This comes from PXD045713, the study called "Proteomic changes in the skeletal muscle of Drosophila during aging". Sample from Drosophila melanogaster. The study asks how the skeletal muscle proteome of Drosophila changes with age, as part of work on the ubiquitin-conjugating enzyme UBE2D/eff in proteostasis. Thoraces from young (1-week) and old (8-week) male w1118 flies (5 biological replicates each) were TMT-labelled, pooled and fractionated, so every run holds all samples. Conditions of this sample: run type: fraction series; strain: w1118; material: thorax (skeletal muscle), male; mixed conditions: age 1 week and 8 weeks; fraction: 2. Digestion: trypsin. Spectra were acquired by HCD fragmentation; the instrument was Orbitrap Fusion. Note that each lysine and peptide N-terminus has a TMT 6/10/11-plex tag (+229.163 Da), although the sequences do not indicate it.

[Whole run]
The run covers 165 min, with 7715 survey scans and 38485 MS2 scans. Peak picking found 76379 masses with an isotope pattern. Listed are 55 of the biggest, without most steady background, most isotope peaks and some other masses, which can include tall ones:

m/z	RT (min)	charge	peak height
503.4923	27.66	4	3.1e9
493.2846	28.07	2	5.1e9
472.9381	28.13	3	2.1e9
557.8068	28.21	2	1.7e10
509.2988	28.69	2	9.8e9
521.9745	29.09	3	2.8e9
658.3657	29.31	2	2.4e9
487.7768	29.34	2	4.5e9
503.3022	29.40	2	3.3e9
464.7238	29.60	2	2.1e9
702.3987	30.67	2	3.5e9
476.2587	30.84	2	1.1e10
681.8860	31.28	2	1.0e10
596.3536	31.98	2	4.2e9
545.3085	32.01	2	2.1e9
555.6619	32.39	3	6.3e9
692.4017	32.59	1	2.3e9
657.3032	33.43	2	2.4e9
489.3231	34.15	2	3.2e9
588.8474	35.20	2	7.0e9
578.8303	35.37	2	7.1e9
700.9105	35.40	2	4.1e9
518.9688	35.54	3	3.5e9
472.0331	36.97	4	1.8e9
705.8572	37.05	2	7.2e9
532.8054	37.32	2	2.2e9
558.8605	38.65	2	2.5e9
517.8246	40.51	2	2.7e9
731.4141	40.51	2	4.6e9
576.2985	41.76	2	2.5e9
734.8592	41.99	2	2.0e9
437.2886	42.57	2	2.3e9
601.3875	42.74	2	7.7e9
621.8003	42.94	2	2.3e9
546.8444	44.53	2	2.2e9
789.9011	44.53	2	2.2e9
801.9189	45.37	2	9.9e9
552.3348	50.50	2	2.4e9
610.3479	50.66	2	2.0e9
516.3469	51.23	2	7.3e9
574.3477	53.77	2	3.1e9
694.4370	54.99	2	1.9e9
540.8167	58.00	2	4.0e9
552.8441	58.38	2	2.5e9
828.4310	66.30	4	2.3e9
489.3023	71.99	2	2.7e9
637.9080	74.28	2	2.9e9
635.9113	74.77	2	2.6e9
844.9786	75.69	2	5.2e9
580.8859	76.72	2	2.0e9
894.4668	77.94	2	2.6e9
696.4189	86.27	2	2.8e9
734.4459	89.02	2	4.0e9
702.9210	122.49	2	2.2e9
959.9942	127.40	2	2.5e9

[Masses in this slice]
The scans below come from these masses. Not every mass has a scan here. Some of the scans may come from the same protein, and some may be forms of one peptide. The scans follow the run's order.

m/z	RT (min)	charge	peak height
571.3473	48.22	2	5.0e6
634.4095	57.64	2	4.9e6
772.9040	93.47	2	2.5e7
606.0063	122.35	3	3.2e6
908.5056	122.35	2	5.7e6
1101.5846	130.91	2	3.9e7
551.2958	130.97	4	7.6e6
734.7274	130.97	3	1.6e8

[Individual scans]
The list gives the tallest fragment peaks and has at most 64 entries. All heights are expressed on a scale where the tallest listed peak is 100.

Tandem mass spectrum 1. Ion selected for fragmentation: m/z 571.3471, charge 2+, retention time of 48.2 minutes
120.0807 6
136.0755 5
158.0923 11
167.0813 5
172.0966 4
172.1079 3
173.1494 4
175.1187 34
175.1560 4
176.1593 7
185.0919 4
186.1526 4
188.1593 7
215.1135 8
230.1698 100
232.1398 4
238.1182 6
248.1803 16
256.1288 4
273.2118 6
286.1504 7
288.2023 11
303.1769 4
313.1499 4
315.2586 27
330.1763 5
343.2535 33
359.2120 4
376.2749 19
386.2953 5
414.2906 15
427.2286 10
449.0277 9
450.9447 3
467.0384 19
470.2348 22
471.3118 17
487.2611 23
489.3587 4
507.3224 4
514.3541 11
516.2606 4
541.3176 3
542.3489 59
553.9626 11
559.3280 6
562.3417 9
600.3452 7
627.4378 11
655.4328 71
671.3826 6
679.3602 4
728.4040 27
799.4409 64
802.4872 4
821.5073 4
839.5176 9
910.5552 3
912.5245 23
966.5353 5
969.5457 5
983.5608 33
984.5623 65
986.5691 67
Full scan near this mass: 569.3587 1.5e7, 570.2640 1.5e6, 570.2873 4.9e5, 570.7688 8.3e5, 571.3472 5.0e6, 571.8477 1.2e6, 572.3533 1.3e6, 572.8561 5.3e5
Candidates:
#1 LAGALPSAGR, 99%
Protein: Found in neurons, isoform K (fne, A0ACD4DAU9)
Interpreted peaks: 158.0923 (y1-NH3); 167.0813 (internal-PS-H2O); 175.1187 (y1); 185.0919 (internal-PS); 215.1135 (y2-NH3); 230.1698 (intact tag); 232.1398 (y2); 238.1182 (internal-PSA-H2O); 256.1288 (internal-PSA); 286.1504 (y3-NH3); 303.1769 (y3); 313.1499 (internal-PSAG); 315.2586 (a1); 343.2535 (b1); 386.2953 (a2); 414.2906 (b2); 470.2348 (y5-NH3); 471.3118 (b3); 487.2611 (y5); 514.3541 (a4); 542.3489 (b4); 562.3417 (parent-H2O^2+); 600.3452 (y6); 627.4378 (a5); 655.4328 (b5); 671.3826 (y7); 728.4040 (y8); 799.4409 (y9); 821.5073 (b7-H2O); 839.5176 (b7); 910.5552 (b8)

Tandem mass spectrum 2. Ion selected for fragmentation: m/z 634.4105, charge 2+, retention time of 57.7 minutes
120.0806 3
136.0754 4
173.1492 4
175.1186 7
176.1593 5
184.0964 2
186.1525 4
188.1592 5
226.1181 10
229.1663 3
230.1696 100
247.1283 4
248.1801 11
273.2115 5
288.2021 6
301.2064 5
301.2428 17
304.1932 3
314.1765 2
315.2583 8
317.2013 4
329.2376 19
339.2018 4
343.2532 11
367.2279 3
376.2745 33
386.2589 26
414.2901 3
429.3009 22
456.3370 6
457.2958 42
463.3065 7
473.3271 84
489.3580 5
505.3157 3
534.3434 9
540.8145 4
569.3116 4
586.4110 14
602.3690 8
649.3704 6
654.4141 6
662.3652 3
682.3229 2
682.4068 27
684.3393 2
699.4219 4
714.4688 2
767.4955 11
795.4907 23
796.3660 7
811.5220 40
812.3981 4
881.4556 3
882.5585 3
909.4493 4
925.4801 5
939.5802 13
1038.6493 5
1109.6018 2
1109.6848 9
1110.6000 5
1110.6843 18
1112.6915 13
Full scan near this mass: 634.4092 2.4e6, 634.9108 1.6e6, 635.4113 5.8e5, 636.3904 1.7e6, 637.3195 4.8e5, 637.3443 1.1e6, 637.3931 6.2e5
Candidates:
#1 VGAPQLPK, 99%
Protein: Imaginal disk growth factor 6 (Idgf6, Q23997)
Interpreted peaks: 226.1181 (internal-PQ); 230.1696 (intact tag); 301.2428 (a1); 329.2376 (b1); 339.2018 (internal-PQL); 376.2745 (y1); 386.2589 (b2); 429.3009 (a3); 457.2958 (b3); 473.3271 (y2); 586.4110 (y3); 654.4141 (a5); 682.4068 (b5); 714.4688 (y4); 767.4955 (a6); 795.4907 (b6); 811.5220 (y5); 882.5585 (y6); 939.5802 (y7)

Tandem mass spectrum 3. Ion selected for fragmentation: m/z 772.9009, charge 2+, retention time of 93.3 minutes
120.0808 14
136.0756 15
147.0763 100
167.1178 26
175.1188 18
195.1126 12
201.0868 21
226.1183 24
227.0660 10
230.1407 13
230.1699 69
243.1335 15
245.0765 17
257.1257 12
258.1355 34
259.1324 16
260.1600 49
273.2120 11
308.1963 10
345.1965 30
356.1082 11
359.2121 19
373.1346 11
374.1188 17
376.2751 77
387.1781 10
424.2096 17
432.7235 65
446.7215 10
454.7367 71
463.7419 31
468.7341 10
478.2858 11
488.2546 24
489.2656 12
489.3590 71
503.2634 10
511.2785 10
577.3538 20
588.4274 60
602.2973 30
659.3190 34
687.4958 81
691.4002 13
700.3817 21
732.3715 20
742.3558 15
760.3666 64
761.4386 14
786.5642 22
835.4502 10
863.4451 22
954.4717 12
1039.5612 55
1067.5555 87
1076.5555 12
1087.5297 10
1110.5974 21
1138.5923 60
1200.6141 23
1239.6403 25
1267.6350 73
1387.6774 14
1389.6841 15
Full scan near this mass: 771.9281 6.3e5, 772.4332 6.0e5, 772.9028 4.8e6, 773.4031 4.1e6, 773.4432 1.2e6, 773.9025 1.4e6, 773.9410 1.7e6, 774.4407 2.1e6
Candidates:
#1 DLGQGYVNFFR, 90%
Protein: Calcium-dependent secretion activator (Cadps, Q9NHE5)
Interpreted peaks: 120.0808 (imm(F)); 136.0756 (imm(Y)); 175.1188 (y1); 230.1699 (intact tag); 345.1965 (b1); 700.3817 (b5); 835.4502 (a6); 863.4451 (b6); 1076.5555 (b8); 1087.5297 (y9); 1200.6141 (y10)

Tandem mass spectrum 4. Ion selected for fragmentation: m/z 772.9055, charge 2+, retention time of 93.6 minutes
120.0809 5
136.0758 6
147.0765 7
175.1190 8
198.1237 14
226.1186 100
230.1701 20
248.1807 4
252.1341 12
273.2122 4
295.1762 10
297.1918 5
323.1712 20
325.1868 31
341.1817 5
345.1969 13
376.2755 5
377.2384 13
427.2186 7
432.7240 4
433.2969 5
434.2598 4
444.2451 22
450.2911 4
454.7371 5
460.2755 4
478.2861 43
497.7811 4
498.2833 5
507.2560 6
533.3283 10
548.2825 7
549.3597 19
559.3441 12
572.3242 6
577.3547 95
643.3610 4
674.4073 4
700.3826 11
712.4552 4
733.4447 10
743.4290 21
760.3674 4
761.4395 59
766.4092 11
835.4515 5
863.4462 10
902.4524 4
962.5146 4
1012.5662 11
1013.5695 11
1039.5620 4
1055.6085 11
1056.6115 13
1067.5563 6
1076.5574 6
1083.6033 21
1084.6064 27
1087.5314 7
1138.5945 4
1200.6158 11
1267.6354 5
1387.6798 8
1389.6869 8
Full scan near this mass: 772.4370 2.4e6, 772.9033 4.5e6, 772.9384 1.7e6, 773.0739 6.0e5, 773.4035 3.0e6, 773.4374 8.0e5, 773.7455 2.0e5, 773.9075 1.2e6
The same precursor as scan 3 and at about the same time. The peaks in common include scan 3's b1, b5, b6, b8, y1, y9 and y10.
Candidates:
#1 DLGQGYVNFFR, 90%
Protein: Calcium-dependent secretion activator (Cadps, Q9NHE5)
Interpreted peaks: 120.0809 (imm(F)); 136.0758 (imm(Y)); 175.1190 (y1); 230.1701 (intact tag); 345.1969 (b1); 643.3610 (b4); 700.3826 (b5); 835.4515 (a6); 863.4462 (b6); 902.4524 (y7); 962.5146 (b7); 1076.5574 (b8); 1087.5314 (y9); 1200.6158 (y10)

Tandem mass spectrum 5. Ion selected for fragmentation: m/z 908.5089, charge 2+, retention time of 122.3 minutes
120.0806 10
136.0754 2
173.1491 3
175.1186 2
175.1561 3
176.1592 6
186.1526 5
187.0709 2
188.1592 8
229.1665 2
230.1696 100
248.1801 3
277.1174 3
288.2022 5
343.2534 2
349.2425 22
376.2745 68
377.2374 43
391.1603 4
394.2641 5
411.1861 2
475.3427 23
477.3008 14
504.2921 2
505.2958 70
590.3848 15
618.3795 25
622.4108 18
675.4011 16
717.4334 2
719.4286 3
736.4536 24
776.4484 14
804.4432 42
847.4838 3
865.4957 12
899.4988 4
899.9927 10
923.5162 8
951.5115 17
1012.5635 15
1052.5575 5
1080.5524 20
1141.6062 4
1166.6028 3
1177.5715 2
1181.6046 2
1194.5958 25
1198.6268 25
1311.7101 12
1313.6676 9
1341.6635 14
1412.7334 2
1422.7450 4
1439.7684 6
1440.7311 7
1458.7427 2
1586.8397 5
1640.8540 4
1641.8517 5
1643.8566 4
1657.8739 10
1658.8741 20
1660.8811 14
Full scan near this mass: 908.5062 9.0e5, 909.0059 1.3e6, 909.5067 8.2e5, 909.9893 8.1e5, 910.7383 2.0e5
Candidates:
#1 FQLGEFENFVK, 99%
Protein: Aminopeptidase (superdeath, Q7KRW4)
Interpreted peaks: 120.0806 (imm(F)); 187.0709 (internal-GE); 230.1696 (intact tag); 277.1174 (internal-EF); 349.2425 (a1); 376.2745 (y1); 377.2374 (b1); 391.1603 (internal-FEN); 475.3427 (y2); 477.3008 (a2); 505.2958 (b2); 590.3848 (a3); 618.3795 (b3); 622.4108 (y3); 675.4011 (b4); 719.4286 (y4-NH3); 736.4536 (y4); 776.4484 (a5); 804.4432 (b5); 847.4838 (y5-H2O); 865.4957 (y5); 899.4988 (parent-H2O^2+); 899.9927 (parent-NH3^2+); 923.5162 (a6); 951.5115 (b6); 1012.5635 (y6); 1052.5575 (a7); 1080.5524 (b7); 1141.6062 (y7); 1166.6028 (a8); 1177.5715 (b8-NH3); 1181.6046 (y8-NH3); 1194.5958 (b8); 1198.6268 (y8); 1311.7101 (y9); 1313.6676 (a9); 1341.6635 (b9); 1412.7334 (a10); 1439.7684 (y10); 1440.7311 (b10)

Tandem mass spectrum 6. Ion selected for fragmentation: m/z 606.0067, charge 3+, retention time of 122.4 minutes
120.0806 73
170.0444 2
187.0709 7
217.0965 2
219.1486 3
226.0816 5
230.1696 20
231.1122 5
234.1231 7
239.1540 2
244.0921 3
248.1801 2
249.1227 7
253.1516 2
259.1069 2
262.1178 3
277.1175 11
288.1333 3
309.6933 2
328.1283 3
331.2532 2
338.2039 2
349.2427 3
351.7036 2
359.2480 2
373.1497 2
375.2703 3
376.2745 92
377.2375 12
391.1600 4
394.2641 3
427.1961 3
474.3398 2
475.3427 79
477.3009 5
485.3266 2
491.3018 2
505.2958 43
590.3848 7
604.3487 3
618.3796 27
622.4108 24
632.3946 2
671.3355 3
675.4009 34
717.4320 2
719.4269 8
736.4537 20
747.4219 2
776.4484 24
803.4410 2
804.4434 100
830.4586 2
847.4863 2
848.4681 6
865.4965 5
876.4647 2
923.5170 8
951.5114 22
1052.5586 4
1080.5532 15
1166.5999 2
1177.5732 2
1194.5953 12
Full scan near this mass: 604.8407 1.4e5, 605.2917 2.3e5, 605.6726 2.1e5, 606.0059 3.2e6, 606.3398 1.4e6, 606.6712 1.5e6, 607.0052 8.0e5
The same neutral mass as scan 5, at another charge and at about the same time. Shared peaks include scan 5's b6, b7, b8, y1, y2, y3, y4 and y5.
Candidates:
#1 FQLGEFENFVK, 99%
Protein: Aminopeptidase (superdeath, Q7KRW4)
Interpreted peaks: 120.0806 (imm(F)); 187.0709 (internal-GE); 226.0816 (internal-EN-H2O); 230.1696 (intact tag); 234.1231 (internal-NF-CO); 244.0921 (internal-EN); 249.1227 (internal-EF-CO); 259.1069 (internal-EF-H2O); 262.1178 (internal-NF); 277.1175 (internal-EF); 349.2427 (a1); 359.2480 (y1-NH3); 373.1497 (internal-FEN-H2O); 376.2745 (y1); 377.2375 (b1); 391.1600 (internal-FEN); 475.3427 (y2); 477.3009 (a2); 505.2958 (b2); 590.3848 (a3); 618.3796 (b3); 622.4108 (y3); 675.4009 (b4); 719.4269 (y4-NH3); 736.4537 (y4); 776.4484 (a5); 804.4434 (b5); 847.4863 (y5-H2O); 848.4681 (y5-NH3); 865.4965 (y5); 923.5170 (a6); 951.5114 (b6); 1052.5586 (a7); 1080.5532 (b7); 1166.5999 (a8); 1177.5732 (b8-NH3); 1194.5953 (b8)

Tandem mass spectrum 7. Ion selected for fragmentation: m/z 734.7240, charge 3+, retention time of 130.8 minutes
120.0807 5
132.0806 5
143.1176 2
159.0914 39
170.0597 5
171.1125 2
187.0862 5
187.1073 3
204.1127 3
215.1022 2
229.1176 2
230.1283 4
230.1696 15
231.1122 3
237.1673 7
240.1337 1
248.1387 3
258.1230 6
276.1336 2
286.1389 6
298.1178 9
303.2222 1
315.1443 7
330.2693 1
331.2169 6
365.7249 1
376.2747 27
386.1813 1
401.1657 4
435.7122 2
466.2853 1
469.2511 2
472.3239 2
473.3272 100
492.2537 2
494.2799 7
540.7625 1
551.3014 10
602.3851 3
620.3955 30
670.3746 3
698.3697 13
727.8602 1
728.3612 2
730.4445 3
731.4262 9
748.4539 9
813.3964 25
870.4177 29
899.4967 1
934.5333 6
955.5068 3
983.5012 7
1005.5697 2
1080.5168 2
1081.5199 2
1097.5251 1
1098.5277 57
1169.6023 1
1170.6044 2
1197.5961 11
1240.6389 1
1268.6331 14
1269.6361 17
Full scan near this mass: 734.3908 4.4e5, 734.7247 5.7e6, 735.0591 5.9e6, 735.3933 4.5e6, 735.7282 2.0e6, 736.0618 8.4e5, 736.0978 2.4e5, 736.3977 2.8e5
Candidates:
#1 TYGFDGLDVAWQFPK, 99%
Protein: Imaginal disk growth factor 6 (Idgf6, Q23997)
Interpreted peaks: 120.0807 (imm(F)); 143.1176 (internal-GL-CO); 159.0914 (imm(W)); 171.1125 (internal-GL); 187.1073 (internal-DV-CO); 215.1022 (internal-DV); 229.1176 (internal-LD); 230.1283 (internal-AW-CO); 230.1696 (intact tag); 237.1673 (y2^2+); 248.1387 (internal-QF-CO); 258.1230 (internal-AW); 276.1336 (internal-QF); 286.1389 (internal-DGL); 303.2222 (a1); 315.1443 (internal-WQ); 331.2169 (b1); 376.2747 (y1); 386.1813 (internal-AWQ); 401.1657 (internal-DGLD); 466.2853 (a2); 473.3272 (y2); 494.2799 (b2); 551.3014 (b3); 602.3851 (y3-H2O); 620.3955 (y3); 670.3746 (a4); 698.3697 (b4); 730.4445 (y4-H2O); 731.4262 (y4-NH3); 748.4539 (y4); 813.3964 (b5); 870.4177 (b6); 934.5333 (y5); 955.5068 (a7); 983.5012 (b7); 1005.5697 (y6); 1080.5168 (b8-H2O); 1081.5199 (b8-H2O isotope); 1098.5277 (b8); 1169.6023 (a9); 1170.6044 (a9 isotope); 1197.5961 (b9); 1240.6389 (a10); 1268.6331 (b10); 1269.6361 (b10 isotope)

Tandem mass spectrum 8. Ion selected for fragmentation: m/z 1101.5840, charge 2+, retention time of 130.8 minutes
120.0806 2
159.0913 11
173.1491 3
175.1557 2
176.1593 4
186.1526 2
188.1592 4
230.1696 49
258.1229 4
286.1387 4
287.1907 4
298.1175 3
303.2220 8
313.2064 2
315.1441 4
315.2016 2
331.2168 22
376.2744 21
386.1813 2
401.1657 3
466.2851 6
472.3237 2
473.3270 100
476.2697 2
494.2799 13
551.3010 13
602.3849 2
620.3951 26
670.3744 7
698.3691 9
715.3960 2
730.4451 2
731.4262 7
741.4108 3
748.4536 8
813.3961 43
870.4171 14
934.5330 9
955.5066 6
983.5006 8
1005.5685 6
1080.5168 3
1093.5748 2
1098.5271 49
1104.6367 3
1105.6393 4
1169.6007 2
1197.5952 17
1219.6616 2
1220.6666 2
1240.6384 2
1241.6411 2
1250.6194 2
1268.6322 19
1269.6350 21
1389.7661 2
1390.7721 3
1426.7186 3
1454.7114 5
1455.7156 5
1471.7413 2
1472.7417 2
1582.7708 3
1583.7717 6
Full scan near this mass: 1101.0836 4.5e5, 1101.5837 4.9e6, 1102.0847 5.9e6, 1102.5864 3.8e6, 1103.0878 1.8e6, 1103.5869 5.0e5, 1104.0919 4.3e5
Same neutral mass as scan 7, in a different charge state and at about the same time. Shared peaks include that scan's b9, b10, y1, y2, y3, y4, y5 and y6.
Candidates:
#1 TYGFDGLDVAWQFPK, 99%
Protein: Imaginal disk growth factor 6 (Idgf6, Q23997)
Interpreted peaks: 120.0806 (imm(F)); 159.0913 (imm(W)); 230.1696 (intact tag); 258.1229 (internal-AW); 286.1387 (internal-DGL); 303.2220 (a1); 315.1441 (internal-WQ); 331.2168 (b1); 376.2744 (y1); 386.1813 (internal-AWQ); 401.1657 (internal-DGLD); 466.2851 (a2); 473.3270 (y2); 476.2697 (b2-H2O); 494.2799 (b2); 551.3010 (b3); 602.3849 (y3-H2O); 620.3951 (y3); 670.3744 (a4); 698.3691 (b4); 730.4451 (y4-H2O); 731.4262 (y4-NH3); 748.4536 (y4); 813.3961 (b5); 870.4171 (b6); 934.5330 (y5); 955.5066 (a7); 983.5006 (b7); 1005.5685 (y6); 1080.5168 (b8-H2O); 1098.5271 (b8); 1104.6367 (y7); 1105.6393 (y7 isotope); 1169.6007 (a9); 1197.5952 (b9); 1219.6616 (y8); 1220.6666 (y8 isotope); 1240.6384 (a10); 1241.6411 (a10 isotope); 1250.6194 (b10-H2O); 1268.6322 (b10); 1269.6350 (b10 isotope); 1389.7661 (y10); 1390.7721 (y10 isotope); 1426.7186 (a11); 1454.7114 (b11); 1455.7156 (b11 isotope); 1582.7708 (b12); 1583.7717 (b12 isotope)

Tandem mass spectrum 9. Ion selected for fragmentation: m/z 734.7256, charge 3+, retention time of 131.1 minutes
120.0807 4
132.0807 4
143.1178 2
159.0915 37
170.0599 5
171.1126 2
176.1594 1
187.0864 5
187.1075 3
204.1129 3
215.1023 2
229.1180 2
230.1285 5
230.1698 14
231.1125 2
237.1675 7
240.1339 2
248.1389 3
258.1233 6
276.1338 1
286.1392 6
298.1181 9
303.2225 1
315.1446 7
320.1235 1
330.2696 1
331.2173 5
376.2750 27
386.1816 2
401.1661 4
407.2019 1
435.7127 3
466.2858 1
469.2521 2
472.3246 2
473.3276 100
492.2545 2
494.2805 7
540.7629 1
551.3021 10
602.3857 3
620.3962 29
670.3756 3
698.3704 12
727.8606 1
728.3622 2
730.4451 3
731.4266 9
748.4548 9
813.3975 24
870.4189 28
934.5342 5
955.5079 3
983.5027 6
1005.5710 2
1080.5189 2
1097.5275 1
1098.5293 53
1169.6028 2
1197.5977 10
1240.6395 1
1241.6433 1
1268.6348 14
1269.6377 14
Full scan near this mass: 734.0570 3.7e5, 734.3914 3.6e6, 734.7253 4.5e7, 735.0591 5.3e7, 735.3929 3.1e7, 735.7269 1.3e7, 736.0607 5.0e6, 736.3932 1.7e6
Same neutral mass as scan 8, at another charge and at about the same time. Recurring here: that scan's b9, b10, y1, y2, y3, y4, y5 and y6.
Candidates:
#1 TYGFDGLDVAWQFPK, 99%
Protein: Imaginal disk growth factor 6 (Idgf6, Q23997)
Interpreted peaks: 120.0807 (imm(F)); 143.1178 (internal-GL-CO); 159.0915 (imm(W)); 171.1126 (internal-GL); 187.1075 (internal-DV-CO); 215.1023 (internal-DV); 229.1180 (internal-LD); 230.1285 (internal-AW-CO); 230.1698 (intact tag); 237.1675 (y2^2+); 248.1389 (internal-QF-CO); 258.1233 (internal-AW); 276.1338 (internal-QF); 286.1392 (internal-DGL); 303.2225 (a1); 315.1446 (internal-WQ); 320.1235 (internal-GFD); 331.2173 (b1); 376.2750 (y1); 386.1816 (internal-AWQ); 401.1661 (internal-DGLD); 466.2858 (a2); 473.3276 (y2); 494.2805 (b2); 551.3021 (b3); 602.3857 (y3-H2O); 620.3962 (y3); 670.3756 (a4); 698.3704 (b4); 730.4451 (y4-H2O); 731.4266 (y4-NH3); 748.4548 (y4); 813.3975 (b5); 870.4189 (b6); 934.5342 (y5); 955.5079 (a7); 983.5027 (b7); 1005.5710 (y6); 1080.5189 (b8-H2O); 1098.5293 (b8); 1169.6028 (a9); 1197.5977 (b9); 1240.6395 (a10); 1241.6433 (a10 isotope); 1268.6348 (b10); 1269.6377 (b10 isotope)

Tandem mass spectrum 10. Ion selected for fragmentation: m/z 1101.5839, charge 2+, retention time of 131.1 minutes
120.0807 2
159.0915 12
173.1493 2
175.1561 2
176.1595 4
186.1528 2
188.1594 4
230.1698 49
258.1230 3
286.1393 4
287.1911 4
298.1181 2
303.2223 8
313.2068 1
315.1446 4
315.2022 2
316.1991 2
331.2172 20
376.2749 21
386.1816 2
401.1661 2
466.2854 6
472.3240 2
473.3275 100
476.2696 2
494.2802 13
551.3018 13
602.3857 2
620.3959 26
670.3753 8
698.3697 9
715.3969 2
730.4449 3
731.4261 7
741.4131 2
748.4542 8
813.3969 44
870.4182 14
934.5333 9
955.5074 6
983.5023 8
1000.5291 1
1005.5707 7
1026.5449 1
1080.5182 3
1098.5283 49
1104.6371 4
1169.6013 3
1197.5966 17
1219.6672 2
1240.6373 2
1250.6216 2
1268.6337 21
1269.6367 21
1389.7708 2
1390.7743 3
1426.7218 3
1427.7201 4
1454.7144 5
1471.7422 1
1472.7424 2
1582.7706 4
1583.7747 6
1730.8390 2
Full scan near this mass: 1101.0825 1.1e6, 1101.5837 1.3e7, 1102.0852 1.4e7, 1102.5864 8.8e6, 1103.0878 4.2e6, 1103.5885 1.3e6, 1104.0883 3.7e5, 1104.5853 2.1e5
The same precursor as scan 8 and at about the same time. The peaks in common include scan 8's y2, y3, y4, y5, y6, y7, y8 and y10.
Candidates:
#1 TYGFDGLDVAWQFPK, 99%
Protein: Imaginal disk growth factor 6 (Idgf6, Q23997)
Interpreted peaks: 120.0807 (imm(F)); 159.0915 (imm(W)); 230.1698 (intact tag); 258.1230 (internal-AW); 286.1393 (internal-DGL); 303.2223 (a1); 315.1446 (internal-WQ); 331.2172 (b1); 376.2749 (y1); 386.1816 (internal-AWQ); 401.1661 (internal-DGLD); 466.2854 (a2); 473.3275 (y2); 476.2696 (b2-H2O); 494.2802 (b2); 551.3018 (b3); 602.3857 (y3-H2O); 620.3959 (y3); 670.3753 (a4); 698.3697 (b4); 730.4449 (y4-H2O); 731.4261 (y4-NH3); 748.4542 (y4); 813.3969 (b5); 870.4182 (b6); 934.5333 (y5); 955.5074 (a7); 983.5023 (b7); 1005.5707 (y6); 1080.5182 (b8-H2O); 1098.5283 (b8); 1104.6371 (y7); 1169.6013 (a9); 1197.5966 (b9); 1219.6672 (y8); 1240.6373 (a10); 1250.6216 (b10-H2O); 1268.6337 (b10); 1269.6367 (b10 isotope); 1389.7708 (y10); 1390.7743 (y10 isotope); 1426.7218 (a11); 1427.7201 (a11 isotope); 1454.7144 (b11); 1582.7706 (b12); 1583.7747 (b12 isotope)

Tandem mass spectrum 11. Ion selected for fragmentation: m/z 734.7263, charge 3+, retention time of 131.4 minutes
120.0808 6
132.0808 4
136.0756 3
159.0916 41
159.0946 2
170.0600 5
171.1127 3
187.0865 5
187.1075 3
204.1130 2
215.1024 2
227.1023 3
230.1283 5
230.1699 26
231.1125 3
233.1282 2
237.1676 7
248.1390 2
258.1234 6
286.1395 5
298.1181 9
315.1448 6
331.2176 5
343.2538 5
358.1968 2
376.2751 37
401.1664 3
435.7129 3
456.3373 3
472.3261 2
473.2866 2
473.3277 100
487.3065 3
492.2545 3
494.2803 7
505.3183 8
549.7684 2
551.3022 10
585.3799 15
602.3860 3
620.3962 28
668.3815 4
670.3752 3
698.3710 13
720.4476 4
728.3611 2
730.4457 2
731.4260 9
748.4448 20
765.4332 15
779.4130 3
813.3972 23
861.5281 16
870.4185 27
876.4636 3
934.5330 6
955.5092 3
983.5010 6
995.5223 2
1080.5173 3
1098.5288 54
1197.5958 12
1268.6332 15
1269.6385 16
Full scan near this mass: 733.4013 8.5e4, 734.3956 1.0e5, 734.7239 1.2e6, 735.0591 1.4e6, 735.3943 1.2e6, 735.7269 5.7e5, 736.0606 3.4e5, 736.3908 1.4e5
Same precursor as scan 9 and at about the same time. Shared peaks include scan 9's b8, b9, b10, y1, y2, y2^2+, y3 and y5.
Candidates:
#1 TYGFDGLDVAWQFPK, 99%
Protein: Imaginal disk growth factor 6 (Idgf6, Q23997)
Interpreted peaks: 120.0808 (imm(F)); 136.0756 (imm(Y)); 159.0916 (imm(W)); 171.1127 (internal-GL); 187.1075 (internal-DV-CO); 215.1024 (internal-DV); 230.1283 (internal-AW-CO); 230.1699 (intact tag); 237.1676 (y2^2+); 258.1234 (internal-AW); 286.1395 (internal-DGL); 315.1448 (internal-WQ); 331.2176 (b1); 376.2751 (y1); 401.1664 (internal-DGLD); 473.3277 (y2); 494.2803 (b2); 551.3022 (b3); 602.3860 (y3-H2O); 620.3962 (y3); 670.3752 (a4); 698.3710 (b4); 730.4457 (y4-H2O); 731.4260 (y4-NH3); 813.3972 (b5); 870.4185 (b6); 934.5330 (y5); 955.5092 (a7); 983.5010 (b7); 1080.5173 (b8-H2O); 1098.5288 (b8); 1197.5958 (b9); 1268.6332 (b10); 1269.6385 (b10 isotope)

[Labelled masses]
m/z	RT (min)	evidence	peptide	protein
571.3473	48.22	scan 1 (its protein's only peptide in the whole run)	LAGALPSAGR	fne (rests on one peptide)
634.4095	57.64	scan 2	VGAPQLPK	Idgf6
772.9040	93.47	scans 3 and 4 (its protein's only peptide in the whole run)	DLGQGYVNFFR	Cadps (rests on one peptide)
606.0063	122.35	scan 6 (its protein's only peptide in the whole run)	FQLGEFENFVK	superdeath (rests on one peptide)
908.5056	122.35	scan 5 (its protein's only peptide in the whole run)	FQLGEFENFVK	superdeath (rests on one peptide)
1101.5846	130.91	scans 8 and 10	TYGFDGLDVAWQFPK	Idgf6
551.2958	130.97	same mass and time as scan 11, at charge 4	TYGFDGLDVAWQFPK	Idgf6
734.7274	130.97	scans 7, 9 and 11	TYGFDGLDVAWQFPK	Idgf6

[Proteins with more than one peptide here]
- Scans 2, 7, 8, 9, 10 and 11: 2 peptides of Imaginal disk growth factor 6 (Idgf6, Q23997). These scans cover residues 21-28 and 154-168 of its 452 residues.